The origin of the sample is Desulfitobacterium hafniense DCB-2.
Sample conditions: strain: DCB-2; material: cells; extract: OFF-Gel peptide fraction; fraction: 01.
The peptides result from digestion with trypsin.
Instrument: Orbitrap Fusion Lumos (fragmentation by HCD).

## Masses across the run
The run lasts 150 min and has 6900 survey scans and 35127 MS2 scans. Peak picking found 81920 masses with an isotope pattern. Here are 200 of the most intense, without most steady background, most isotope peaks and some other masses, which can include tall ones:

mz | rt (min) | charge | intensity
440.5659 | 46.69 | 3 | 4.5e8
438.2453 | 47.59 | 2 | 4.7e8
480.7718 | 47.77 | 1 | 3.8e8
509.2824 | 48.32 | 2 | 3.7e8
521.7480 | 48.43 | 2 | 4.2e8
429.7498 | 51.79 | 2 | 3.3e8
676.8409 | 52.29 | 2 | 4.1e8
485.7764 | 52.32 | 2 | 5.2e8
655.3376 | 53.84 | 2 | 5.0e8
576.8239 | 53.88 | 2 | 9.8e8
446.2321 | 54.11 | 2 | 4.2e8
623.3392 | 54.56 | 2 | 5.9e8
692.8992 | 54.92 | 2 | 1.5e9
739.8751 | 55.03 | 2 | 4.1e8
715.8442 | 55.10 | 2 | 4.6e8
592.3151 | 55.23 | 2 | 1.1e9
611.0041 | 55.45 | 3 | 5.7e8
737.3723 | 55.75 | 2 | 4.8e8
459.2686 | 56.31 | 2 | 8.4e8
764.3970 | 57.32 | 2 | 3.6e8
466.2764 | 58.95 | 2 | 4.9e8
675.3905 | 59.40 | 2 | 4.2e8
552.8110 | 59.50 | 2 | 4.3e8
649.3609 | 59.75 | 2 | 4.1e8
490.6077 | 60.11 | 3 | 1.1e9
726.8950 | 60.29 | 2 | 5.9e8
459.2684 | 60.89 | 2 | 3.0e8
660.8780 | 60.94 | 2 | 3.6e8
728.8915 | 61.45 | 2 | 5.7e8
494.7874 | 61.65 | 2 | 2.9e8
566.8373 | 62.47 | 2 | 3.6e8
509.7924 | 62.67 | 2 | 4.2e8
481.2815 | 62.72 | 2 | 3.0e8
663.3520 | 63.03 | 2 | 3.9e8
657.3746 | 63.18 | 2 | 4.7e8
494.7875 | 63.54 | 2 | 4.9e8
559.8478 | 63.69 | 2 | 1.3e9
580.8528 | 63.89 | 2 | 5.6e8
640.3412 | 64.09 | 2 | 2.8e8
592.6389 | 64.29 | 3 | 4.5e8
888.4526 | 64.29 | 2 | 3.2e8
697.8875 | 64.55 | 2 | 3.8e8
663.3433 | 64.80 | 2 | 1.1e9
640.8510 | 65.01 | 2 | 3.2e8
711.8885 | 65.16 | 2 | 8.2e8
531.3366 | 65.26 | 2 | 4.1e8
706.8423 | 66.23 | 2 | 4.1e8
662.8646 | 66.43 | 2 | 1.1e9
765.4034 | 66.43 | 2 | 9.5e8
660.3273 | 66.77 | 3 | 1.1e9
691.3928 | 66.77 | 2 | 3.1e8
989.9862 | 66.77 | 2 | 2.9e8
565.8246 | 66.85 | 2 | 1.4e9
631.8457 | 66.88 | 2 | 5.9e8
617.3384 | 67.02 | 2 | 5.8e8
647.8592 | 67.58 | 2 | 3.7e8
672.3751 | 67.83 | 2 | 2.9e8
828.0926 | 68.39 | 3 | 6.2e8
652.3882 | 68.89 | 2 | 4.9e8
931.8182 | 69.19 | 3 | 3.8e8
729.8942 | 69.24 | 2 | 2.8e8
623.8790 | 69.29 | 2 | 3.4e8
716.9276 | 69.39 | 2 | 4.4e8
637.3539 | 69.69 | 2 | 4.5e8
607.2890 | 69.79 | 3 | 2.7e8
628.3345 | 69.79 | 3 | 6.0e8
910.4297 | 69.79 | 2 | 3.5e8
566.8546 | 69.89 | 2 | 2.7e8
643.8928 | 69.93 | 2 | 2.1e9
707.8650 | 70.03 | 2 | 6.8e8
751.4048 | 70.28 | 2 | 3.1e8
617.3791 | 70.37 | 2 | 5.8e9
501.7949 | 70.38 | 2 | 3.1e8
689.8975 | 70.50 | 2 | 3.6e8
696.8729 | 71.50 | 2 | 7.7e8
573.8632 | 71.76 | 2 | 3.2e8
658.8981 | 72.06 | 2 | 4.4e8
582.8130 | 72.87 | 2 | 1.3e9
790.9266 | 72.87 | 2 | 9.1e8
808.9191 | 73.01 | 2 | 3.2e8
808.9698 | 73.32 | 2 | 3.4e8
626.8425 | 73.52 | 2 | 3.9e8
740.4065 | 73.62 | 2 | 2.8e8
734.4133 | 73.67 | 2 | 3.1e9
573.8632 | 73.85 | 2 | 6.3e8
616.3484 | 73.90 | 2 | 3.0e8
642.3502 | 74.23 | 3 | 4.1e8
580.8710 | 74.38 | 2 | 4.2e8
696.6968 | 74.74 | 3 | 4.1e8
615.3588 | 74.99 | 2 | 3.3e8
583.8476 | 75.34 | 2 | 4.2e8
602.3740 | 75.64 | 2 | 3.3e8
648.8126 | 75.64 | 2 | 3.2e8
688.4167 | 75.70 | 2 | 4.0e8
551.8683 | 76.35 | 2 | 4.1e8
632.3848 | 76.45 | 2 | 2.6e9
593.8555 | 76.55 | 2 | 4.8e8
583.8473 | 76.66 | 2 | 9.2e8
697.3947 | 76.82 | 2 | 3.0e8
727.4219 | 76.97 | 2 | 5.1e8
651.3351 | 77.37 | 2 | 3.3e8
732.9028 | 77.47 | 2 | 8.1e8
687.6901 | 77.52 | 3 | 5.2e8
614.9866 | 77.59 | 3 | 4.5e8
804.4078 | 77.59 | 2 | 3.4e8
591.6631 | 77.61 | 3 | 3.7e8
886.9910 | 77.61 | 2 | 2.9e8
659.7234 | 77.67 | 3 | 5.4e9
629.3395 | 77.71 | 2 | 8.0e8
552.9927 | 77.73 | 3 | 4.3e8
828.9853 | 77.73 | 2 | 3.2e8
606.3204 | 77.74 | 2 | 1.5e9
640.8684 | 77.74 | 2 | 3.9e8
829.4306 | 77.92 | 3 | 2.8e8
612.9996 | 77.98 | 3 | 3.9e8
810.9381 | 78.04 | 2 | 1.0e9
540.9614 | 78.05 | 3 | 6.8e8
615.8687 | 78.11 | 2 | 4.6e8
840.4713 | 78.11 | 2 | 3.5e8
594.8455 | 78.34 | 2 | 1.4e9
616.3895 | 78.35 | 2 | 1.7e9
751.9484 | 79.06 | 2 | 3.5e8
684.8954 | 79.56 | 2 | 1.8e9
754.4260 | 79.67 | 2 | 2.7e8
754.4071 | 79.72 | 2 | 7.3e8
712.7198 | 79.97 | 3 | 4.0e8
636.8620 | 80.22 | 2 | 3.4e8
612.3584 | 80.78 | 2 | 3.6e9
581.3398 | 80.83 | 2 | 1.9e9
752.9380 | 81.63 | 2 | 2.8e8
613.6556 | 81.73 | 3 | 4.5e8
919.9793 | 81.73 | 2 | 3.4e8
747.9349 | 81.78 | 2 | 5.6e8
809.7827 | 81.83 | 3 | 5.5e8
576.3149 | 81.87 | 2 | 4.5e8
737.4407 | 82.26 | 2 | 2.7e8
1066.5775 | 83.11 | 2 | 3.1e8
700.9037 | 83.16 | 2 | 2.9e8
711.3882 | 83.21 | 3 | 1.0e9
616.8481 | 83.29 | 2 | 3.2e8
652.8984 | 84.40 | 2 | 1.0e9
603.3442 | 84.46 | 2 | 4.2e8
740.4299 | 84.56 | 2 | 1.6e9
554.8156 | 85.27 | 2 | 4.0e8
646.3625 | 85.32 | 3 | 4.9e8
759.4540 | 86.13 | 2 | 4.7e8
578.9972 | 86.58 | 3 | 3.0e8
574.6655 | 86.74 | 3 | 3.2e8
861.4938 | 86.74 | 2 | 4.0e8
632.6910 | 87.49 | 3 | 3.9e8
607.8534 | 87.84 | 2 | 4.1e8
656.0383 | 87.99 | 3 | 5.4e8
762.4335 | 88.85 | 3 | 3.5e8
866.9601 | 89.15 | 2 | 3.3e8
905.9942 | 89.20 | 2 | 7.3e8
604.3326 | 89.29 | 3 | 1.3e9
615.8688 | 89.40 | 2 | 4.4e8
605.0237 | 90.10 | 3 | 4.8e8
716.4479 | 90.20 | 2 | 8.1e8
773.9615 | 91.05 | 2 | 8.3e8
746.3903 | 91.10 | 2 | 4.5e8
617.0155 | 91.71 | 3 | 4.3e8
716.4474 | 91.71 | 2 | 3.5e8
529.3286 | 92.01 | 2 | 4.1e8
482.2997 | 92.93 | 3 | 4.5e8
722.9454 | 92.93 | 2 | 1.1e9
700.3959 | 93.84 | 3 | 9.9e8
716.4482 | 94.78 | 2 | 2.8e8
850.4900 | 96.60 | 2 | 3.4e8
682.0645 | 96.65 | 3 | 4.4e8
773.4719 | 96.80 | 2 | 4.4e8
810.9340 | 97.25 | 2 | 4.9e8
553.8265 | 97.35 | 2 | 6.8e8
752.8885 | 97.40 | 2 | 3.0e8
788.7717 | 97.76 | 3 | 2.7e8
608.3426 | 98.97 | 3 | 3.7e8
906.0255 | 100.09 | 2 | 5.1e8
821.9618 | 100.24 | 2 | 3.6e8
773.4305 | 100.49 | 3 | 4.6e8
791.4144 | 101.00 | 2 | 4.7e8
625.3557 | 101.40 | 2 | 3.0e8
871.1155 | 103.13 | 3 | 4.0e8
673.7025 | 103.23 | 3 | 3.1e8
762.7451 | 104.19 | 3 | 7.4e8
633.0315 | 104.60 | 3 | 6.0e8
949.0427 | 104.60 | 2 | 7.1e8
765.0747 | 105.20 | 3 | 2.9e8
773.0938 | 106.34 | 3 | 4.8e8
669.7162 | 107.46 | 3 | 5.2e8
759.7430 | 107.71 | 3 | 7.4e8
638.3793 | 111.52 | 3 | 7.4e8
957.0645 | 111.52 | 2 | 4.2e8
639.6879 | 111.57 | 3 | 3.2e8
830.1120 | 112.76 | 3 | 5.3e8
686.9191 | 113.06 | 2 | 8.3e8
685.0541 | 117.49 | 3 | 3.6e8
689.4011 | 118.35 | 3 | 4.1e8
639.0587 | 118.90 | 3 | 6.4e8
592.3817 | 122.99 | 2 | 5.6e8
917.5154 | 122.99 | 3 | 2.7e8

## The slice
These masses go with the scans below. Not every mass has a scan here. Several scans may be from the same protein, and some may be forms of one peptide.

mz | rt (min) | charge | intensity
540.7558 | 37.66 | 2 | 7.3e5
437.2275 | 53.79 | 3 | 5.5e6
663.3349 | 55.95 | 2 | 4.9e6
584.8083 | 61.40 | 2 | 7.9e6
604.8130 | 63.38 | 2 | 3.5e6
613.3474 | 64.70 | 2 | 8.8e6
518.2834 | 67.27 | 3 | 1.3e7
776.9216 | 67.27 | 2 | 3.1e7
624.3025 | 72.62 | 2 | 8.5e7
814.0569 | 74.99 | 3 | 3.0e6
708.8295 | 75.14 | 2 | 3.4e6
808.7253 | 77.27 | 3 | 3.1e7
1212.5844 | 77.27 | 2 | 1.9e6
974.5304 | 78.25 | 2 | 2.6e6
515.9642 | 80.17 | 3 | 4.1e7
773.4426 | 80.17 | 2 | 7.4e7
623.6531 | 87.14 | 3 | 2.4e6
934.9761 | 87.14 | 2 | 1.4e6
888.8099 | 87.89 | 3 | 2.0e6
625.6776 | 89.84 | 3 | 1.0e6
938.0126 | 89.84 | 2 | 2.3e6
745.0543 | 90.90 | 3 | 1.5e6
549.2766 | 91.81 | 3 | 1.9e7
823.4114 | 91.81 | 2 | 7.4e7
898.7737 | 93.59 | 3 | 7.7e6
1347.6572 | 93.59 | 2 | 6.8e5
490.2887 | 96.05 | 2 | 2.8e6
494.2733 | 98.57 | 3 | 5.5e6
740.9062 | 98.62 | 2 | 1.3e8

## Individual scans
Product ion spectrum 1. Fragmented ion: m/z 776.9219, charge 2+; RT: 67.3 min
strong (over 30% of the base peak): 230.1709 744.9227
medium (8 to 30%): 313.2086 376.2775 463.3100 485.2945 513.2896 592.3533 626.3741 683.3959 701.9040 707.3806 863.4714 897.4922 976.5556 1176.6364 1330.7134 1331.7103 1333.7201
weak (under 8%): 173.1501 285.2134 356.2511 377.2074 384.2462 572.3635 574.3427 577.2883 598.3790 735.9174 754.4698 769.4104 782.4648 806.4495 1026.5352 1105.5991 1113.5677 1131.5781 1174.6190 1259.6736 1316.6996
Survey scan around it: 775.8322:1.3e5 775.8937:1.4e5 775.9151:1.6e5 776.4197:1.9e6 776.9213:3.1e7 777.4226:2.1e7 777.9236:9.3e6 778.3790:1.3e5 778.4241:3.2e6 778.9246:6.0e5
Annotation: 230.1709 = whole tag; 376.2775 = y1+; 377.2074 = b1+; 384.2462 = b2-CH4SO+; 463.3100 = y2+; 513.2896 = b3-CH4SO+; 574.3427 = y3-H2O+; 577.2883 = b3+; 592.3533 = y3+; 626.3741 = b4-CH4SO+; 683.3959 = b5-CH4SO+; 707.3806 = y4+; 744.9227 = precursor-CH4SO++; 782.4648 = b6-CH4SO+; 806.4495 = y5+; 863.4714 = y6+; 897.4922 = b7-CH4SO+; 976.5556 = y7+; 1026.5352 = b8-CH4SO+; 1105.5991 = y8+; 1113.5677 = b9-CH4SO+; 1176.6364 = y9+
First choice: [TMT6plex]-M[Oxidation]AEIGVDESK[TMT6plex], 0.99

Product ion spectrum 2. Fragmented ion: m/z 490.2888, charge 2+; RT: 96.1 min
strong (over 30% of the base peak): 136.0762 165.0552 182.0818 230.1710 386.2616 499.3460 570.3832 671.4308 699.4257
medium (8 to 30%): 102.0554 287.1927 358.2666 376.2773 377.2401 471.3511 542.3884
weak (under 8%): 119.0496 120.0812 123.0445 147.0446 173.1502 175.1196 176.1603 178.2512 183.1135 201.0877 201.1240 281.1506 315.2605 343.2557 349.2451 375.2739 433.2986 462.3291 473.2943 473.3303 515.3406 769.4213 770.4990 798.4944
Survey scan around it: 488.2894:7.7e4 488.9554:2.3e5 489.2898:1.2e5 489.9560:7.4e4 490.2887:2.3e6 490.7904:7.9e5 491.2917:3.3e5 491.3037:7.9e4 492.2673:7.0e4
Annotation: 102.0554 = imm E; 136.0762 = imm Y; 182.0818 = y1+; 201.0877 = internal AE; 230.1710 = whole tag; 281.1506 = y2+; 287.1927 = b1+; 358.2666 = a2+; 386.2616 = b2+; 471.3511 = a3+; 499.3460 = b3+; 542.3884 = a4+; 570.3832 = b4+; 671.4308 = a5+; 699.4257 = b5+; 770.4990 = a6+; 798.4944 = b6+
First choice: [TMT6plex]-GVLAEVY, 0.99

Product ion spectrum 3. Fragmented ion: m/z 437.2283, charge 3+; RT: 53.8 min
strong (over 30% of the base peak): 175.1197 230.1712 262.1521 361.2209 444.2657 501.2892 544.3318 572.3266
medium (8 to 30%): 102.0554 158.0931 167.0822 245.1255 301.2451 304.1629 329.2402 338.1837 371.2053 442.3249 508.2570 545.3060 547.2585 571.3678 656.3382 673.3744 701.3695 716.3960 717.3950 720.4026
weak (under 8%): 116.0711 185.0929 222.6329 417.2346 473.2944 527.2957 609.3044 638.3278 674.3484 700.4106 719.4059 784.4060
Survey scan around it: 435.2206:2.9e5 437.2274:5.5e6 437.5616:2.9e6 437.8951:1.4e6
Annotation: 102.0554 = imm E; 158.0931 = y1-NH3+; 175.1197 = y1+; 230.1712 = whole tag; 245.1255 = y2-NH3+; 262.1521 = y2+; 301.2451 = a1+; 329.2402 = b1+; 361.2209 = y3+; 444.2657 = b2+; 473.2944 = a3+; 501.2892 = b3+; 508.2570 = y4+; 544.3318 = a4+; 545.3060 = y5-CH4SO+; 572.3266 = b4+; 609.3044 = y5+; 673.3744 = a5+; 674.3484 = y6-CH4SO+; 701.3695 = b5+; 784.4060 = b6-H2O+
First choice: [TMT6plex]-VDGAETM[Oxidation]VSR, 0.99

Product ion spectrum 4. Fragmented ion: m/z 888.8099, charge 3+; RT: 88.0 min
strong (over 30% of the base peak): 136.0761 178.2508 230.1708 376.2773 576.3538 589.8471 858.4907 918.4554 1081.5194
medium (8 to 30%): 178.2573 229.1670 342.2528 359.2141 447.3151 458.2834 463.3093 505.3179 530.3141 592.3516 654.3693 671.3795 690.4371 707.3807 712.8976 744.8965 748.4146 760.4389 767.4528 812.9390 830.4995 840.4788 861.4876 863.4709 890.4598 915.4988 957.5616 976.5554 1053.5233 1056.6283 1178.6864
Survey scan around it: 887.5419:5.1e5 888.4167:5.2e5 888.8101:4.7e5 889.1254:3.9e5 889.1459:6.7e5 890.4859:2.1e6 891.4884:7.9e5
Compared with scan 1, the neutral mass is about 1111.58 Da heavier. Recurring here: scan 1's y1+, y2+, y3+, y4+, y6+ and y7+.
Annotation: 136.0761 = imm Y; 230.1708 = whole tag; 376.2773 = y1+; 463.3093 = y2+; 589.8471 = b6++; 592.3516 = y3+; 671.3795 = b7++; 707.3807 = y4+; 744.8965 = b8++; 863.4709 = y6+; 976.5554 = y7+; 1178.6864 = b6+
First choice: [TMT6plex]-VK[TMT6plex]EFSEYM[Oxidation]AEIGVDESK[TMT6plex], 0.98
Probably co-isolated: [TMT6plex]-ATQLGGTVVAM[Oxidation]SDSNGYIYDK[TMT6plex] (3+, m/z 888.80): 530.3141 = b3+; 654.3693 = y3+; 767.4528 = y4+; 858.4907 = b7+; 957.5616 = b8+; 1056.6283 = b9+

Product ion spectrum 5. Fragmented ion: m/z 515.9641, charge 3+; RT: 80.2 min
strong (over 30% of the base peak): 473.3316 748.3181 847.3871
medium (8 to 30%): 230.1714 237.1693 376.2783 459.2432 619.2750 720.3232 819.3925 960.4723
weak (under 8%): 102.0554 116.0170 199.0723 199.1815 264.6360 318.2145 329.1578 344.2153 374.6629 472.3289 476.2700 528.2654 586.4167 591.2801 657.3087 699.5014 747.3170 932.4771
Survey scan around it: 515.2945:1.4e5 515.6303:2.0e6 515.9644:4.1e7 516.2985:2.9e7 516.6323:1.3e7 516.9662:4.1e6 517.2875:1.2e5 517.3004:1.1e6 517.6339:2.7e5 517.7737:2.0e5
Annotation: 102.0554 = imm E; 230.1714 = whole tag; 237.1693 = y2++; 344.2153 = b1+; 376.2783 = y1+; 459.2432 = b2+; 473.3316 = y2+; 586.4167 = y3+; 591.2801 = a3+; 619.2750 = b3+; 699.5014 = y4+; 720.3232 = a4+; 748.3181 = b4+; 819.3925 = a5+; 847.3871 = b5+; 932.4771 = a6+; 960.4723 = b6+
First choice: [TMT6plex]-NDC[Carbamidomethyl]EVIIPK[TMT6plex], 0.99

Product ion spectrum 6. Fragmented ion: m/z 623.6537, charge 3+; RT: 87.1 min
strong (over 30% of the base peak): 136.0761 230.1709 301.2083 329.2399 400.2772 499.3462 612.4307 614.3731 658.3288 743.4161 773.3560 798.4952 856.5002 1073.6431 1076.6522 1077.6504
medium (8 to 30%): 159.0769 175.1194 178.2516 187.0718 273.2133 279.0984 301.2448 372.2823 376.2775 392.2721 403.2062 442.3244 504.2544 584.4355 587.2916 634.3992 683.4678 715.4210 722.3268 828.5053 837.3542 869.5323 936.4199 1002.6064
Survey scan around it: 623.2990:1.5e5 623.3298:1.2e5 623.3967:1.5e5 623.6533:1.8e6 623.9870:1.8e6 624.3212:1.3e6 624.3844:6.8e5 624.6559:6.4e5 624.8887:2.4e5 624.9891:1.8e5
Annotation: 136.0761 = imm Y; 159.0769 = internal AD-CO; 175.1194 = y1+; 187.0718 = internal AD; 230.1709 = whole tag; 279.0984 = internal YD; 301.2448 = a1+; 329.2399 = b1+; 403.2062 = y3+; 442.3244 = b2+; 499.3462 = b3+; 504.2544 = y4+; 584.4355 = a4+; 587.2916 = y5-CH4SO+; 612.4307 = b4+; 658.3288 = y6-CH4SO+; 683.4678 = b5+; 722.3268 = y6+; 773.3560 = y7-CH4SO+; 798.4952 = b6+; 837.3542 = y7+; 869.5323 = b7+; 936.4199 = y8-CH4SO+
First choice: [TMT6plex]-VIGLADAYDAM[Oxidation]TNNR, 0.99

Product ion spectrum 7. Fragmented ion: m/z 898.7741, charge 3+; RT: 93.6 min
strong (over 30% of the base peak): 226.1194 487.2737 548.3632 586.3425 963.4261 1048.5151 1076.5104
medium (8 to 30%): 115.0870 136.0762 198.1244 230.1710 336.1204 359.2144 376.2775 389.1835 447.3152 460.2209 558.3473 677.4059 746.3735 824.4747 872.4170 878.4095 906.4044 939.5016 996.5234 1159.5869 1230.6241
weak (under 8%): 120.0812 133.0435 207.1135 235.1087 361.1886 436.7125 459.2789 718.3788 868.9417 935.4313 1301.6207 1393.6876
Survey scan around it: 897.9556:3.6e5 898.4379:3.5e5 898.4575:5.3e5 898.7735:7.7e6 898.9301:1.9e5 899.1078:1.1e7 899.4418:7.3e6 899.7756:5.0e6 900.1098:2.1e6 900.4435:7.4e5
Annotation: 120.0812 = imm F; 133.0435 = imm C(cam); 136.0762 = imm Y; 198.1244 = internal PQ-CO; 207.1135 = internal YA-CO; 226.1194 = internal PQ; 230.1710 = whole tag; 235.1087 = internal YA; 336.1204 = internal YGD; 359.2144 = b1+; 376.2775 = y1+; 389.1835 = internal PQY; 447.3152 = y2+; 459.2789 = a2+; 460.2209 = internal PQYA; 487.2737 = b2+; 548.3632 = y3+; 558.3473 = a3+; 586.3425 = b3+; 677.4059 = y4+; 718.3788 = a4+; 746.3735 = b4+; 824.4747 = y5+; 878.4095 = a5+; 906.4044 = b5+; 935.4313 = a6+; 939.5016 = y6+; 963.4261 = b6+; 996.5234 = y7+; 1048.5151 = a7+; 1076.5104 = b7+; 1159.5869 = y8+; 1230.6241 = y9+; 1301.6207 = b9+; 1393.6876 = y10+
First choice: [TMT6plex]-EQVC[Carbamidomethyl]C[Carbamidomethyl]GLPQYAYGDFETAK[TMT6plex], 0.99

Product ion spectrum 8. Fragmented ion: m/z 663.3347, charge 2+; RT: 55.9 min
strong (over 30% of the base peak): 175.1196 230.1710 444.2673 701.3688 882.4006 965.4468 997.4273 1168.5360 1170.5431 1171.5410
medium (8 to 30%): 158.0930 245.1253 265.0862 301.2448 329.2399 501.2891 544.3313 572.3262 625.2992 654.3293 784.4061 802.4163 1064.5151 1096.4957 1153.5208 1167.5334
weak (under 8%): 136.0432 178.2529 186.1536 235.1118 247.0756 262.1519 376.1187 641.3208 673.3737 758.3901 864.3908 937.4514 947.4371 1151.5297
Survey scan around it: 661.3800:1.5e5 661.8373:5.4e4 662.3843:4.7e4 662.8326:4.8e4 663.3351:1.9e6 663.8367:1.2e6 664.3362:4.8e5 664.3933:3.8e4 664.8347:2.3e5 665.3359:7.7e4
Relative to scan 3, this peptide measures about 15.99 Da heavier. The peaks in common include that scan's b1+, b2+, b3+, b4+, b5+, y1+ and y2+. Moved by the same mass: that scan's y5+ to 625.2992.
Annotation: 158.0930 = y1-NH3+; 175.1196 = y1+; 230.1710 = whole tag; 245.1253 = y2-NH3+; 247.0756 = internal TM[Dioxidation]-H2O; 262.1519 = y2+; 265.0862 = internal TM[Dioxidation]; 301.2448 = a1+; 329.2399 = b1+; 444.2673 = b2+; 501.2891 = b3+; 544.3313 = a4+; 572.3262 = b4+; 625.2992 = y5+; 654.3293 = precursor-H2O++; 673.3737 = a5+; 701.3688 = b5+; 784.4061 = b6-H2O+; 802.4163 = b6+; 864.3908 = y8-H2O+; 882.4006 = y8+; 937.4514 = a7+; 947.4371 = b7-H2O+; 965.4468 = b7+; 997.4273 = y9+; 1064.5151 = b8+
First choice: [TMT6plex]-VDGAETM[Dioxidation]VSR, 0.90

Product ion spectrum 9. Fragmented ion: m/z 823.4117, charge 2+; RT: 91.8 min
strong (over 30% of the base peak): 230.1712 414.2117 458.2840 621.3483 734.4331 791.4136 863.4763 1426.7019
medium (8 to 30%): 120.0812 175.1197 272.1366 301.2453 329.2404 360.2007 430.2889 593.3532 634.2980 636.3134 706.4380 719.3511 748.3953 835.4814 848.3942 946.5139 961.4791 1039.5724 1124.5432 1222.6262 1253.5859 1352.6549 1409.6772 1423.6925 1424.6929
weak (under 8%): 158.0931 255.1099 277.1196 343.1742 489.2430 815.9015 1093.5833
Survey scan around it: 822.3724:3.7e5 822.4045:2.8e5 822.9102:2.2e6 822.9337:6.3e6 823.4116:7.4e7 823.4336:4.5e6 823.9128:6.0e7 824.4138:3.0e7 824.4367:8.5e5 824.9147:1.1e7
Annotation: 120.0812 = imm F; 158.0931 = y1-NH3+; 175.1197 = y1+; 230.1712 = whole tag; 272.1366 = y2-NH3+; 277.1196 = internal FE; 301.2453 = a1+; 329.2404 = b1+; 343.1742 = y3-NH3+; 360.2007 = y3+; 430.2889 = a2+; 458.2840 = b2+; 489.2430 = y4+; 593.3532 = a3+; 621.3483 = b3+; 636.3134 = y5+; 706.4380 = a4+; 719.3511 = y6-CH4SO+; 734.4331 = b4+; 791.4136 = precursor-CH4SO++; 835.4814 = a5+; 848.3942 = y7-CH4SO+; 863.4763 = b5+; 946.5139 = b6-CH4SO+; 961.4791 = y8-CH4SO+; 1093.5833 = b7-CH4SO+; 1124.5432 = y9-CH4SO+; 1222.6262 = b8-CH4SO+; 1253.5859 = y10-CH4SO+
First choice: [TMT6plex]-VEYIEM[Oxidation]FEANR, 0.99

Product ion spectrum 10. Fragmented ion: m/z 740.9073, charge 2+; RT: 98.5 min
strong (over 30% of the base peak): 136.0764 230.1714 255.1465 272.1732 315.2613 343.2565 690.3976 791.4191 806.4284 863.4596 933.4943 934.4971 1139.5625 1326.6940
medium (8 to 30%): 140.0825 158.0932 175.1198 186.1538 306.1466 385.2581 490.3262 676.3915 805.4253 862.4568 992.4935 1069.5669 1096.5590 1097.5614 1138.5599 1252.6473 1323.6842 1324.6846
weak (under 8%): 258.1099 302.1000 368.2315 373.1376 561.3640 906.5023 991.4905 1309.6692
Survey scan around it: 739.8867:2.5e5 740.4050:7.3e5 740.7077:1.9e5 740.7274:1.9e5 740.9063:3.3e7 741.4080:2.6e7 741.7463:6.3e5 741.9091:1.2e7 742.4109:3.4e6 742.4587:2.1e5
Annotation: 136.0764 = imm Y; 158.0932 = y1-NH3+; 175.1198 = y1+; 230.1714 = whole tag; 255.1465 = y2-NH3+; 258.1099 = internal DAA; 272.1732 = y2+; 302.1000 = internal ADD; 306.1466 = internal AAY; 315.2613 = a1+; 343.2565 = b1+; 368.2315 = y3-NH3+; 373.1376 = internal ADDA; 385.2581 = y3+; 490.3262 = b2+; 561.3640 = b3+; 676.3915 = b4+; 690.3976 = y6+; 791.4191 = b5+; 805.4253 = y7+; 862.4568 = b6+; 933.4943 = b7+; 991.4905 = y9+; 1096.5590 = b8+; 1138.5599 = y10+
First choice: [TMT6plex]-LFADDAAYLPR, 0.99

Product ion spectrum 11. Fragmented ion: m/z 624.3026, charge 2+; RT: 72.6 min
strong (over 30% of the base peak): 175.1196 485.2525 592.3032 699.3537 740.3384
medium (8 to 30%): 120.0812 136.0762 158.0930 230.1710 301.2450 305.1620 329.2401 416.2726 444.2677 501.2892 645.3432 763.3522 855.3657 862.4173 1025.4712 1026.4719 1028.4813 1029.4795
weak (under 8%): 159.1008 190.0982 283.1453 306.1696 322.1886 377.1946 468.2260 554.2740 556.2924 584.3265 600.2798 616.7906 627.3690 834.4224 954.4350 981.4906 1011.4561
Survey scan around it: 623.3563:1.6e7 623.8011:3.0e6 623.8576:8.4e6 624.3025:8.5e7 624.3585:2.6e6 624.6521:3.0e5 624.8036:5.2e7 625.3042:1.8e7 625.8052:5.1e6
Annotation: 120.0812 = imm F; 136.0762 = imm Y; 158.0930 = y1-NH3+; 175.1196 = y1+; 230.1710 = whole tag; 301.2450 = a1+; 305.1620 = y2-NH3+; 322.1886 = y2+; 329.2401 = b1+; 416.2726 = a2+; 444.2677 = b2+; 468.2260 = y3-NH3+; 485.2525 = y3+; 501.2892 = b3+; 584.3265 = b4-CH4SO+; 592.3032 = precursor-CH4SO++; 600.2798 = y4+; 699.3537 = b5-CH4SO+; 740.3384 = y6-CH4SO+; 763.3522 = b5+; 855.3657 = y7-CH4SO+; 862.4173 = b6-CH4SO+
First choice: [TMT6plex]-VDGM[Oxidation]DYFR, 0.99

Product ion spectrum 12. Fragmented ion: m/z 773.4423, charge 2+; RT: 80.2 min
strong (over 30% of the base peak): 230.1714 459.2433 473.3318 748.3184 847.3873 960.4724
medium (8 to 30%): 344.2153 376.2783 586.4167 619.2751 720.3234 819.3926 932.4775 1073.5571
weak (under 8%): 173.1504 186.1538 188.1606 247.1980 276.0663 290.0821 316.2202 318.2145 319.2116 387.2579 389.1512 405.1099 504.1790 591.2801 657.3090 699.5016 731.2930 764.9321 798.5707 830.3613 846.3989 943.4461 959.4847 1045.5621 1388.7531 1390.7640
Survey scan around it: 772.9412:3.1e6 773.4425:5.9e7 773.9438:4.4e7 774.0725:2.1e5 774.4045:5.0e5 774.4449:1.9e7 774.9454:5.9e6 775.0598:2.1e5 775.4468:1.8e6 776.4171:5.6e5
Same neutral mass as scan 5, in a different charge state and at about the same time. Shared peaks include scan 5's b3+, b4+, b5+, b6+, y1+, y2+, y3+ and y4+.
Annotation: 230.1714 = whole tag; 276.0663 = internal DC[Carbamidomethyl]; 290.0821 = internal C[Carbamidomethyl]E; 316.2202 = a1+; 344.2153 = b1+; 376.2783 = y1+; 389.1512 = internal C[Carbamidomethyl]EV; 405.1099 = internal DC[Carbamidomethyl]E; 459.2433 = b2+; 473.3318 = y2+; 504.1790 = internal DC[Carbamidomethyl]EV; 586.4167 = y3+; 591.2801 = a3+; 619.2751 = b3+; 699.5016 = y4+; 720.3234 = a4+; 731.2930 = b4-NH3+; 748.3184 = b4+; 764.9321 = precursor-NH3++; 798.5707 = y5+; 819.3926 = a5+; 830.3613 = b5-NH3+; 847.3873 = b5+; 932.4775 = a6+; 943.4461 = b6-NH3+; 960.4724 = b6+; 1045.5621 = a7+; 1073.5571 = b7+
First choice: [TMT6plex]-NDC[Carbamidomethyl]EVIIPK[TMT6plex], 0.99

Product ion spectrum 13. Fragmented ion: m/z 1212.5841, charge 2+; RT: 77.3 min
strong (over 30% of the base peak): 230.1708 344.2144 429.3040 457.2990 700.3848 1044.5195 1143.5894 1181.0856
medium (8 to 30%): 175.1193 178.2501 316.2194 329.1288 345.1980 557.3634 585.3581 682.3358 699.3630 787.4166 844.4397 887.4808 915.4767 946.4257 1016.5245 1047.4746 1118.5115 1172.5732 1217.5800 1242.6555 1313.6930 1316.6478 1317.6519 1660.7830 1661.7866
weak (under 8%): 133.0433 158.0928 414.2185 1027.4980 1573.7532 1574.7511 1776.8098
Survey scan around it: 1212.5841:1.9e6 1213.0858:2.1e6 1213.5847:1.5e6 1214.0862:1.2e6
Annotation: 133.0433 = imm C(cam); 158.0928 = y1-NH3+; 175.1193 = y1+; 230.1708 = whole tag; 316.2194 = a1+; 329.1288 = internal C[Carbamidomethyl]PA; 344.2144 = b1+; 429.3040 = a2+; 457.2990 = b2+; 557.3634 = a3+; 585.3581 = b3+; 699.3630 = y6-CH4SO+; 700.3848 = b4+; 787.4166 = b5+; 844.4397 = b6+; 887.4808 = a7+; 915.4767 = b7+; 946.4257 = y8-CH4SO+; 1016.5245 = a8+; 1027.4980 = b8-NH3+; 1044.5195 = b8+; 1047.4746 = y9-CH4SO+; 1118.5115 = y10-CH4SO+; 1143.5894 = b9+; 1217.5800 = y11-CH4SO+; 1242.6555 = b10+; 1313.6930 = b11+; 1316.6478 = y12-CH4SO+; 1317.6519 = y12-CH4SO+ iso1; 1573.7532 = y15-CH4SO+; 1574.7511 = y15-CH4SO+ iso1; 1660.7830 = y16-CH4SO+; 1661.7866 = y16-CH4SO+ iso1
First choice: [TMT6plex]-NIQDSGAEVVATSC[Carbamidomethyl]PAC[Carbamidomethyl]IM[Oxidation]R, 0.99

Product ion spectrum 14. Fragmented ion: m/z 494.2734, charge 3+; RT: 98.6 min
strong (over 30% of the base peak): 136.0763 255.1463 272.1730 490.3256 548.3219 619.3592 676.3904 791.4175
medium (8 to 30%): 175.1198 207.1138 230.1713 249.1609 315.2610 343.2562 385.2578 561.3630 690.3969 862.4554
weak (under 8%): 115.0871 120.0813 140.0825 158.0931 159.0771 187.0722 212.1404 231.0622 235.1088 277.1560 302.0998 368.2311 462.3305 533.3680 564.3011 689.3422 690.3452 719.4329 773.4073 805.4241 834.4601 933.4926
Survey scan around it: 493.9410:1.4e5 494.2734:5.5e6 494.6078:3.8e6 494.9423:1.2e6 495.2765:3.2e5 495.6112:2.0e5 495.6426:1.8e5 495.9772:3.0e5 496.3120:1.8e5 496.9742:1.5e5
The same neutral mass as scan 10, at another charge and at about the same time. Recurring here: that scan's b5+, b6+, b7+, y1+, y2+, y3+, y6+ and y7+.
Annotation: 120.0813 = imm F; 136.0763 = imm Y; 158.0931 = y1-NH3+; 159.0771 = internal AD-CO; 175.1198 = y1+; 187.0722 = internal AD; 207.1138 = internal AY-CO; 230.1713 = whole tag; 231.0622 = internal DD; 235.1088 = internal AY; 249.1609 = internal YL-CO; 255.1463 = y2-NH3+; 272.1730 = y2+; 277.1560 = internal YL; 302.0998 = internal ADD; 315.2610 = a1+; 343.2562 = b1+; 368.2311 = y3-NH3+; 385.2578 = y3+; 462.3305 = a2+; 490.3256 = b2+; 533.3680 = a3+; 548.3219 = y4+; 561.3630 = b3+; 619.3592 = y5+; 676.3904 = b4+; 690.3969 = y6+; 773.4073 = b5-H2O+; 791.4175 = b5+; 805.4241 = y7+; 834.4601 = a6+; 862.4554 = b6+; 933.4926 = b7+
First choice: [TMT6plex]-LFADDAAYLPR, 0.99

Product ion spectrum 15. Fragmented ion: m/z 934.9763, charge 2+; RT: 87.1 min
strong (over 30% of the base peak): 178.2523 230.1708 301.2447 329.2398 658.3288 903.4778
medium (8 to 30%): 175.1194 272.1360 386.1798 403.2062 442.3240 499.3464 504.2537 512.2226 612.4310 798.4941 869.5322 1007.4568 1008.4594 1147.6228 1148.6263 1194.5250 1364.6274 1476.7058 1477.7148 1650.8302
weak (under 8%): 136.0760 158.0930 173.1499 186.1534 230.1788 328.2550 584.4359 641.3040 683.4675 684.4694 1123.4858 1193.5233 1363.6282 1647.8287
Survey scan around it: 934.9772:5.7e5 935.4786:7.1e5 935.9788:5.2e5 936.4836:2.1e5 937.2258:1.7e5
The same neutral mass as scan 6, in a different charge state and at about the same time. Shared peaks include scan 6's b3+, b4+, b5+, b6+, b7+, y1+, y3+ and y4+.
Annotation: 136.0760 = imm Y; 158.0930 = y1-NH3+; 175.1194 = y1+; 230.1708 = whole tag; 272.1360 = y2-NH3+; 301.2447 = a1+; 329.2398 = b1+; 386.1798 = y3-NH3+; 403.2062 = y3+; 442.3240 = b2+; 499.3464 = b3+; 504.2537 = y4+; 584.4359 = a4+; 612.4310 = b4+; 658.3288 = y6-CH4SO+; 683.4675 = b5+; 798.4941 = b6+; 869.5322 = b7+; 1007.4568 = y9-CH4SO+; 1008.4594 = y9-CH4SO+ iso1; 1147.6228 = b9+; 1193.5233 = y11-CH4SO+; 1194.5250 = y11-CH4SO+ iso1; 1363.6282 = y13-CH4SO+; 1476.7058 = y14-CH4SO+
First choice: [TMT6plex]-VIGLADAYDAM[Oxidation]TNNR, 0.99

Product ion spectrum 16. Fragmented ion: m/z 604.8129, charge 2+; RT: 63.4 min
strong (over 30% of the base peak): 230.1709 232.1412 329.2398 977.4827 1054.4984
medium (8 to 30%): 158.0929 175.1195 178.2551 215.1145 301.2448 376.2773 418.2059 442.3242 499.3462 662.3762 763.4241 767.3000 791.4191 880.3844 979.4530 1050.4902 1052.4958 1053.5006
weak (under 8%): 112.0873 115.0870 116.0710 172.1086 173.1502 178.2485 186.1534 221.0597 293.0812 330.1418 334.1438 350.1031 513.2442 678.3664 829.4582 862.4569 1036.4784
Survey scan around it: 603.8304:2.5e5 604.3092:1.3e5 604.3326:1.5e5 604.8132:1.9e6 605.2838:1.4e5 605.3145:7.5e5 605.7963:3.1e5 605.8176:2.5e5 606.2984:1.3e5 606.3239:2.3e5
Annotation: 112.0873 = imm R-NH3; 158.0929 = y1-NH3+; 175.1195 = y1+; 215.1145 = y2-NH3+; 230.1709 = whole tag; 232.1412 = y2+; 330.1418 = y3-NH3+; 862.4569 = b6+; 977.4827 = b7+
First choice: [TMT6plex]-M[Oxidation]AAELTDGR, 0.55

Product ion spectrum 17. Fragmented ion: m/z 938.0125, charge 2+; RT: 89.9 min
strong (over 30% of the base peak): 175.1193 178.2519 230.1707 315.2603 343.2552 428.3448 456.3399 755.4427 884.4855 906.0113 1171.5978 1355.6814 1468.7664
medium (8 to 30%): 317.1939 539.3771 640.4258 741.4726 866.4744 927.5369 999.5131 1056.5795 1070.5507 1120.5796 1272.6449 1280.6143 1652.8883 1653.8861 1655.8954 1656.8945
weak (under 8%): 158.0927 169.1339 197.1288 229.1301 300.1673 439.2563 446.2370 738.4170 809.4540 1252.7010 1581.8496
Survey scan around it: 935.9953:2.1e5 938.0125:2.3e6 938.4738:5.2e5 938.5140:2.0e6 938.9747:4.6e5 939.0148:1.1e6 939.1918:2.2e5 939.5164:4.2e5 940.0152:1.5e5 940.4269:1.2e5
Annotation: 158.0927 = y1-NH3+; 169.1339 = internal PV-CO; 175.1193 = y1+; 197.1288 = internal PV; 229.1301 = y2-NH3+; 230.1707 = whole tag; 300.1673 = y3-NH3+; 315.2603 = a1+; 317.1939 = y3+; 343.2552 = b1+; 428.3448 = a2+; 439.2563 = internal EPVL; 446.2370 = y4+; 456.3399 = b2+; 539.3771 = b3-CH4SO+; 640.4258 = b4-CH4SO+; 738.4170 = y7-NH3+; 741.4726 = b5-CH4SO+; 755.4427 = y7+; 866.4744 = y8-H2O+; 884.4855 = y8+; 906.0113 = precursor-CH4SO++; 927.5369 = b7-CH4SO+; 999.5131 = y9+; 1056.5795 = b8-CH4SO+; 1070.5507 = y10+; 1120.5796 = b8+; 1171.5978 = y11+; 1252.7010 = b10-CH4SO+; 1272.6449 = y12+; 1355.6814 = y13-CH4SO+; 1468.7664 = y14-CH4SO+
First choice: [TMT6plex]-IIM[Oxidation]TTADEPVLEAAR, 0.99

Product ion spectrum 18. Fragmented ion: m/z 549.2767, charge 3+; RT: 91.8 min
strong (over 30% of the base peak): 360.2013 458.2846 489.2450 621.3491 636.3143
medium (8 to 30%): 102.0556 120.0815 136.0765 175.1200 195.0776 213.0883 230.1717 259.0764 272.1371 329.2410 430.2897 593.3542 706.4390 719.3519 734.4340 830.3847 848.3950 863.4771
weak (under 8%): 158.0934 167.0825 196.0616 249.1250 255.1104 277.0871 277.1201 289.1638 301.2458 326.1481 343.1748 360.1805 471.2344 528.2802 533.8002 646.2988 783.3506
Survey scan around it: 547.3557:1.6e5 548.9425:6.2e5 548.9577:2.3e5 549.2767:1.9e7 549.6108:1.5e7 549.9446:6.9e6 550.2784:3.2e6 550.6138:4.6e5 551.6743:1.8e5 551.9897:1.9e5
The same neutral mass as scan 9, in a different charge state and at about the same time. Recurring here: scan 9's b2+, b3+, b4+, b5+, y1+, y3+, y4+ and y5+.
Annotation: 102.0556 = imm E; 120.0815 = imm F; 136.0765 = imm Y; 158.0934 = y1-NH3+; 175.1200 = y1+; 230.1717 = whole tag; 249.1250 = internal FE-CO; 259.0764 = internal EM[Oxidation]-H2O; 272.1371 = y2-NH3+; 277.0871 = internal EM[Oxidation]; 277.1201 = internal FE; 289.1638 = y2+; 301.2458 = a1+; 329.2410 = b1+; 343.1748 = y3-NH3+; 360.2013 = y3+; 430.2897 = a2+; 458.2846 = b2+; 471.2344 = y4-H2O+; 489.2450 = y4+; 593.3542 = a3+; 621.3491 = b3+; 636.3143 = y5+; 706.4390 = a4+; 719.3519 = y6-CH4SO+; 734.4340 = b4+; 783.3506 = y6+; 848.3950 = y7-CH4SO+; 863.4771 = b5+
First choice: [TMT6plex]-VEYIEM[Oxidation]FEANR, 0.99

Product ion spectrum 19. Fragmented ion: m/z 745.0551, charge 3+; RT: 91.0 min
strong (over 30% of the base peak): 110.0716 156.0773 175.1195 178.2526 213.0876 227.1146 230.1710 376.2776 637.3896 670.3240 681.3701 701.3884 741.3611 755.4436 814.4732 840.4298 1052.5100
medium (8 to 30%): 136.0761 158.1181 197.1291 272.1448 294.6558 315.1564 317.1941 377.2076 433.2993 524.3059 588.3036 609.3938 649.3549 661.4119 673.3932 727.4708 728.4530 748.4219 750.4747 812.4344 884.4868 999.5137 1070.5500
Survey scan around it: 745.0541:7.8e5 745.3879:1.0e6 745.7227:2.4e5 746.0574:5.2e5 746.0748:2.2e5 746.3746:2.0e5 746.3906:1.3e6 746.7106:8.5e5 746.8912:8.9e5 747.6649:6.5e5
Compared with scan 17, the neutral mass is about 358.13 Da heavier. The peaks in common include that scan's y1+, y3+, y7+, y8+, y9+ and y10+. Moved by the same mass: scan 17's b1+ to 701.3884 (b4+ here), b2+ to 814.4732 (b5+ here).
Annotation: 175.1195 = y1+; 230.1710 = whole tag; 317.1941 = y3+; 377.2076 = b1+; 524.3059 = b3-CH4SO+; 588.3036 = b3+; 637.3896 = b4-CH4SO+; 673.3932 = a4+; 701.3884 = b4+; 750.4747 = b5-CH4SO+; 755.4436 = y7+; 814.4732 = b5+; 884.4868 = y8+; 999.5137 = y9+; 1070.5500 = y10+
First choice: [TMT6plex]-M[Oxidation]PNIIM[Oxidation]TTADEPVLEAAR, 0.99

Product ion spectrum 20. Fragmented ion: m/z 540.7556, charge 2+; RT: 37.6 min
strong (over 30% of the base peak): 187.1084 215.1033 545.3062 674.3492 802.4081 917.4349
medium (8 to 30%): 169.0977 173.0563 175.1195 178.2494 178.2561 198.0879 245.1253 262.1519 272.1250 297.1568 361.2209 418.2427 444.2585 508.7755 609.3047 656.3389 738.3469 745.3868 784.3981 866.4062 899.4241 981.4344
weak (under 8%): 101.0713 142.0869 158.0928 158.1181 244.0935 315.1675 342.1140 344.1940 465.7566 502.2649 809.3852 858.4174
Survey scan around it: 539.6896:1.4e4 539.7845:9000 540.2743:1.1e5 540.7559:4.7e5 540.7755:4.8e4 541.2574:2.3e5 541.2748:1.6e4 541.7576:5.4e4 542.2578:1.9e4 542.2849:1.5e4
Relative to scan 3, this peptide measures about 229.17 Da lighter. Shared peaks include scan 3's y1+, y2+, y3+ and y5+. Shifted by that mass: scan 3's b2+ to 215.1033, b3+ to 272.1250.
Annotation: 158.0928 = y1-NH3+; 175.1195 = y1+; 187.1084 = a2+; 215.1033 = b2+; 244.0935 = internal DGA; 245.1253 = y2-NH3+; 262.1519 = y2+; 272.1250 = b3+; 344.1940 = y3-NH3+; 361.2209 = y3+; 444.2585 = y4-CH4SO+; 545.3062 = y5-CH4SO+; 609.3047 = y5+; 674.3492 = y6-CH4SO+; 738.3469 = y6+; 745.3868 = y7-CH4SO+; 802.4081 = y8-CH4SO+; 809.3852 = y7+; 866.4062 = y8+; 917.4349 = y9-CH4SO+; 981.4344 = y9+
First choice: VDGAETM[Oxidation]VSR, 0.99

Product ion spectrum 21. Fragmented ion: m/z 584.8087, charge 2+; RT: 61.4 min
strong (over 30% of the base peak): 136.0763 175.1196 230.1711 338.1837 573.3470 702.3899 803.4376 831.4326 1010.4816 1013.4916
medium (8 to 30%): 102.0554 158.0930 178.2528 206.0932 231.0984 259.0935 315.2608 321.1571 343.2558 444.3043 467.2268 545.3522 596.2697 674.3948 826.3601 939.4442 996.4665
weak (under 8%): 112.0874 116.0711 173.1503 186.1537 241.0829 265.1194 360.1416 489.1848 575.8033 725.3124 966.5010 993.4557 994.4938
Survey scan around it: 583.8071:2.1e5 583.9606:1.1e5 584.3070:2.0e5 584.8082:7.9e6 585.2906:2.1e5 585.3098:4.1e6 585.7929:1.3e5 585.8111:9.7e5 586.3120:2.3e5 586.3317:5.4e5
Annotation: 102.0554 = imm E; 112.0874 = imm R-NH3; 136.0763 = imm Y; 158.0930 = y1-NH3+; 175.1196 = y1+; 230.1711 = whole tag; 231.0984 = internal TE; 241.0829 = internal EE-H2O; 259.0935 = internal EE; 315.2608 = a1+; 321.1571 = y2-NH3+; 338.1837 = y2+; 343.2558 = b1+; 360.1416 = internal TEE; 444.3043 = b2+; 467.2268 = y3+; 489.1848 = internal TEEE; 545.3522 = a3+; 573.3470 = b3+; 575.8033 = precursor-H2O++; 596.2697 = y4+; 674.3948 = a4+; 702.3899 = b4+; 725.3124 = y5+; 803.4376 = a5+; 826.3601 = y6+; 831.4326 = b5+; 966.5010 = a6+; 994.4938 = b6+
First choice: [TMT6plex]-LTEEEYR, 0.99

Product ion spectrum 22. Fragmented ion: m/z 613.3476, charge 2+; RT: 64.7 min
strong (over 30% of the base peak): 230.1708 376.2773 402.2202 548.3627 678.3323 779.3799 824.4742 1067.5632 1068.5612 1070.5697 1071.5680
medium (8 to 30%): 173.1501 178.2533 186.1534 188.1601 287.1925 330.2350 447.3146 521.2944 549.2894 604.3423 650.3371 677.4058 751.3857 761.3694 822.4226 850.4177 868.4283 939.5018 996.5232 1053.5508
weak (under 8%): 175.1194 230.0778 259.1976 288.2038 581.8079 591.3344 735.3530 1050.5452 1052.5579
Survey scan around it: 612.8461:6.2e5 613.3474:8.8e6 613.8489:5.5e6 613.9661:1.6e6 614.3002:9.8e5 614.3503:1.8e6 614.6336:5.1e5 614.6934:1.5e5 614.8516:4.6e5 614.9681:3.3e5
Against scan 7, this peptide measures about 1468.62 Da lighter. Shared peaks include scan 7's y1+, y2+, y3+, y4+, y5+ and y6+.
Annotation: 230.1708 = whole tag; 259.1976 = a1+; 287.1925 = b1+; 376.2773 = y1+; 402.2202 = b2+; 447.3146 = y2+; 521.2944 = a3+; 548.3627 = y3+; 549.2894 = b3+; 604.3423 = precursor-H2O++; 650.3371 = a4+; 677.4058 = y4+; 678.3323 = b4+; 751.3857 = a5+; 761.3694 = b5-H2O+; 779.3799 = b5+; 822.4226 = a6+; 824.4742 = y5+; 850.4177 = b6+; 939.5018 = y6+
First choice: [TMT6plex]-GDFETAK[TMT6plex], 0.99

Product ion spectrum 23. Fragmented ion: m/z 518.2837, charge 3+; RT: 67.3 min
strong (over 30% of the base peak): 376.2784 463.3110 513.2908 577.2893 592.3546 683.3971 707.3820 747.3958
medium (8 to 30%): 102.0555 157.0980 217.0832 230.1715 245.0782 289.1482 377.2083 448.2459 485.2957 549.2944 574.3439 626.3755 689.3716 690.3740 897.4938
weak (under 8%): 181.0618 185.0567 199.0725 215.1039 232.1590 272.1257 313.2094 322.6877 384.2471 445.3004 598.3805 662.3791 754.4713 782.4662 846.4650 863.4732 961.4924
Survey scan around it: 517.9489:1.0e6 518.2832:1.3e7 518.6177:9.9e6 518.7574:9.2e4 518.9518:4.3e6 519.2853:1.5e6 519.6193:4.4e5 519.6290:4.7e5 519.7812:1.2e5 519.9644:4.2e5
The same neutral mass as scan 1, at another charge and at about the same time. Recurring here: scan 1's b1+, b3+, y1+, y2+, y3+, y4+ and y6+.
Annotation: 102.0555 = imm E; 157.0980 = internal GV; 199.0725 = internal ES-H2O; 215.1039 = internal VD; 217.0832 = internal ES; 230.1715 = whole tag; 232.1590 = y2++; 245.0782 = internal DE; 272.1257 = internal GVD; 376.2784 = y1+; 377.2083 = b1+; 384.2471 = b2-CH4SO+; 445.3004 = y2-H2O+; 448.2459 = b2+; 463.3110 = y2+; 513.2908 = b3-CH4SO+; 549.2944 = a3+; 574.3439 = y3-H2O+; 577.2893 = b3+; 592.3546 = y3+; 626.3755 = b4-CH4SO+; 662.3791 = a4+; 683.3971 = b5-CH4SO+; 689.3716 = y4-H2O+; 690.3740 = b4+; 707.3820 = y4+; 747.3958 = b5+; 782.4662 = b6-CH4SO+; 846.4650 = b6+; 863.4732 = y6+; 897.4938 = b7-CH4SO+; 961.4924 = b7+
First choice: [TMT6plex]-M[Oxidation]AEIGVDESK[TMT6plex], 0.99

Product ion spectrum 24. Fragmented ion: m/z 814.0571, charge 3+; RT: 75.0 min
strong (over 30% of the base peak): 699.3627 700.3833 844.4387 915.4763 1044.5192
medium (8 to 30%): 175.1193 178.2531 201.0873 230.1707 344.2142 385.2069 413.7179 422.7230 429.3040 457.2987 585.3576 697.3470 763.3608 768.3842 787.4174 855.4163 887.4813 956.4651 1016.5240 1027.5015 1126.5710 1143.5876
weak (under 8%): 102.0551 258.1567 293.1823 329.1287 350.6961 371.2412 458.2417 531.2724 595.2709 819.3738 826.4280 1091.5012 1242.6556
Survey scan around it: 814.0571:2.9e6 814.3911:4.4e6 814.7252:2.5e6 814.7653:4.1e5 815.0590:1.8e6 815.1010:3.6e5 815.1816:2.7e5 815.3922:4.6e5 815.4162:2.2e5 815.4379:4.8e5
Annotation: 102.0551 = imm E; 175.1193 = y1+; 201.0873 = internal AE; 230.1707 = whole tag; 258.1567 = y2-CH4SO+; 344.2142 = b1+; 371.2412 = y3-CH4SO+; 429.3040 = a2+; 457.2987 = b2+; 531.2724 = y4-CH4SO+; 585.3576 = b3+; 595.2709 = y4+; 700.3833 = b4+; 787.4174 = b5+; 826.4280 = b6-H2O+; 844.4387 = b6+; 887.4813 = a7+; 915.4763 = b7+; 1016.5240 = a8+; 1027.5015 = b8-NH3+; 1044.5192 = b8+; 1126.5710 = b9-NH3+; 1143.5876 = b9+; 1242.6556 = b10+
First choice: [TMT6plex]-NIQDSGAEVVATSC[Carbamidomethyl]P[Oxidation]AC[Carbamidomethyl]IM[Oxidation]R, 0.25

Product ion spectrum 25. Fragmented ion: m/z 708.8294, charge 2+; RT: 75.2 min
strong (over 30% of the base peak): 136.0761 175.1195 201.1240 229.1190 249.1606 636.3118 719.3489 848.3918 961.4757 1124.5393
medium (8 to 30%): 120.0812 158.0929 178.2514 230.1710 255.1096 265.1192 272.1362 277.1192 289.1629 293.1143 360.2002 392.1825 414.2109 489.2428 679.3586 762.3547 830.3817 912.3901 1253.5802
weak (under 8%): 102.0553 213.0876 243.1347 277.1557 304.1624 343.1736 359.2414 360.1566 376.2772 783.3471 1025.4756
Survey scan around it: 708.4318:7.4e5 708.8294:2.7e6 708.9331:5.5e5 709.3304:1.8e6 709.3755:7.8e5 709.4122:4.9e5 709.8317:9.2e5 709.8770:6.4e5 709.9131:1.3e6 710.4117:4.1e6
Against scan 18, this peptide measures about 229.16 Da lighter. The peaks in common include that scan's y1+, y2+, y3+, y4+, y5+ and y6+. Moved by the same mass: scan 18's b2+ to 229.1190, b3+ to 392.1825.
Annotation: 102.0553 = imm E; 120.0812 = imm F; 136.0761 = imm Y; 158.0929 = y1-NH3+; 175.1195 = y1+; 201.1240 = a2+; 229.1190 = b2+; 243.1347 = internal IE; 249.1606 = internal YI-CO; 265.1192 = internal EY-CO; 272.1362 = y2-NH3+; 277.1192 = internal FE; 277.1557 = internal YI; 289.1629 = y2+; 293.1143 = internal EY; 343.1736 = y3-NH3+; 360.2002 = y3+; 392.1825 = b3+; 489.2428 = y4+; 636.3118 = y5+; 719.3489 = y6-CH4SO+; 783.3471 = y6+; 848.3918 = y7-CH4SO+; 912.3901 = y7+; 961.4757 = y8-CH4SO+; 1025.4756 = y8+; 1124.5393 = y9-CH4SO+; 1253.5802 = y10-CH4SO+
First choice: VEYIEM[Oxidation]FEANR, 0.99

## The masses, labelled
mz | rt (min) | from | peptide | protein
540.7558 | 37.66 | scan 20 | VDGAETM[Oxidation]VSR | Glycolate oxidase iron-sulfur subunit (B8FVI7)
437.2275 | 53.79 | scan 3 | [TMT6plex]-VDGAETM[Oxidation]VSR | Glycolate oxidase iron-sulfur subunit (B8FVI7)
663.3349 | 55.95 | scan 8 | [TMT6plex]-VDGAETM[Dioxidation]VSR | Glycolate oxidase iron-sulfur subunit (B8FVI7)
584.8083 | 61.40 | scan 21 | [TMT6plex]-LTEEEYR | Metal dependent phosphohydrolase (B8FS09)
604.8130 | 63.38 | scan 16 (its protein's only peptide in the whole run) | [TMT6plex]-M[Oxidation]AAELTDGR (uncertain) | Transcriptional regulator, PadR-like family (B8FPR0), if the peptide is right (rests on one peptide)
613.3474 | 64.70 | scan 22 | [TMT6plex]-GDFETAK[TMT6plex] | Glycolate oxidase iron-sulfur subunit (B8FVI7)
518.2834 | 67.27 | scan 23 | [TMT6plex]-M[Oxidation]AEIGVDESK[TMT6plex] | Glycolate oxidase iron-sulfur subunit (B8FVI7)
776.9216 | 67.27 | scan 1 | [TMT6plex]-M[Oxidation]AEIGVDESK[TMT6plex] | Glycolate oxidase iron-sulfur subunit (B8FVI7)
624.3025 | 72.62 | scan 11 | [TMT6plex]-VDGM[Oxidation]DYFR | Glycolate oxidase iron-sulfur subunit (B8FVI7)
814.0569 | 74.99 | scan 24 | [TMT6plex]-NIQDSGAEVVATSC[Carbamidomethyl]P[Oxidation]AC[Carbamidomethyl]IM[Oxidation]R (only a guess) | Glycolate oxidase iron-sulfur subunit (B8FVI7), if the peptide is right
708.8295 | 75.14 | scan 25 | VEYIEM[Oxidation]FEANR | Glycolate oxidase iron-sulfur subunit (B8FVI7)
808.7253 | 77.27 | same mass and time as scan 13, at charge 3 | [TMT6plex]-NIQDSGAEVVATSC[Carbamidomethyl]PAC[Carbamidomethyl]IM[Oxidation]R | Glycolate oxidase iron-sulfur subunit (B8FVI7)
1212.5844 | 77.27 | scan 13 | [TMT6plex]-NIQDSGAEVVATSC[Carbamidomethyl]PAC[Carbamidomethyl]IM[Oxidation]R | Glycolate oxidase iron-sulfur subunit (B8FVI7)
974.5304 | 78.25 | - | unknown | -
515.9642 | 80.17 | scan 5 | [TMT6plex]-NDC[Carbamidomethyl]EVIIPK[TMT6plex] | Glycolate oxidase iron-sulfur subunit (B8FVI7)
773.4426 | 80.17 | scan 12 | [TMT6plex]-NDC[Carbamidomethyl]EVIIPK[TMT6plex] | Glycolate oxidase iron-sulfur subunit (B8FVI7)
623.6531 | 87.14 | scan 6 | [TMT6plex]-VIGLADAYDAM[Oxidation]TNNR | Metal dependent phosphohydrolase (B8FS09)
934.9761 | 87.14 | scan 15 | [TMT6plex]-VIGLADAYDAM[Oxidation]TNNR | Metal dependent phosphohydrolase (B8FS09)
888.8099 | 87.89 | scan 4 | [TMT6plex]-VK[TMT6plex]EFSEYM[Oxidation]AEIGVDESK[TMT6plex] | Glycolate oxidase iron-sulfur subunit (B8FVI7)
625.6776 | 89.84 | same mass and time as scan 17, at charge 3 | [TMT6plex]-IIM[Oxidation]TTADEPVLEAAR | Helix-turn-helix type 11 domain protein (B8FUI9)
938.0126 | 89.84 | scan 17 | [TMT6plex]-IIM[Oxidation]TTADEPVLEAAR | Helix-turn-helix type 11 domain protein (B8FUI9)
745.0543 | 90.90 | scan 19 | [TMT6plex]-M[Oxidation]PNIIM[Oxidation]TTADEPVLEAAR | Helix-turn-helix type 11 domain protein (B8FUI9)
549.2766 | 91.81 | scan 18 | [TMT6plex]-VEYIEM[Oxidation]FEANR | Glycolate oxidase iron-sulfur subunit (B8FVI7)
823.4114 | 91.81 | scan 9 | [TMT6plex]-VEYIEM[Oxidation]FEANR | Glycolate oxidase iron-sulfur subunit (B8FVI7)
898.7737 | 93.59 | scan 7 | [TMT6plex]-EQVC[Carbamidomethyl]C[Carbamidomethyl]GLPQYAYGDFETAK[TMT6plex] | Glycolate oxidase iron-sulfur subunit (B8FVI7)
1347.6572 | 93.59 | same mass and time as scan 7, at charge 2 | [TMT6plex]-EQVC[Carbamidomethyl]C[Carbamidomethyl]GLPQYAYGDFETAK[TMT6plex] | Glycolate oxidase iron-sulfur subunit (B8FVI7)
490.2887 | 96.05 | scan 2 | [TMT6plex]-GVLAEVY | Glycolate oxidase iron-sulfur subunit (B8FVI7)
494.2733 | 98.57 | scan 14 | [TMT6plex]-LFADDAAYLPR | Glycolate oxidase iron-sulfur subunit (B8FVI7)
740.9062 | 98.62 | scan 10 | [TMT6plex]-LFADDAAYLPR | Glycolate oxidase iron-sulfur subunit (B8FVI7)

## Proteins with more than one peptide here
- Scans 1, 2, 3, 4, 5, 7, 8, 9, 10, 11, 12, 13, 14, 18, 20, 22, 23 and 25: 11 peptides of Glycolate oxidase iron-sulfur subunit (Dhaf_4384, B8FVI7). These scans cover residues 2-8, 29-38, 134-141, 198-225, 261-271, 279-295, 332-342 and 368-387 of its 414 residues. Scan 24 may belong here too.
- Scans 6, 15 and 21: 2 peptides of Metal dependent phosphohydrolase (Dhaf_2111, B8FS09). These scans cover residues 93-99 and 152-166 of its 201 residues.
- Scans 17 and 19: 2 peptides of Helix-turn-helix type 11 domain protein (Dhaf_4253, B8FUI9). These scans cover residues 148-165 of its 215 residues.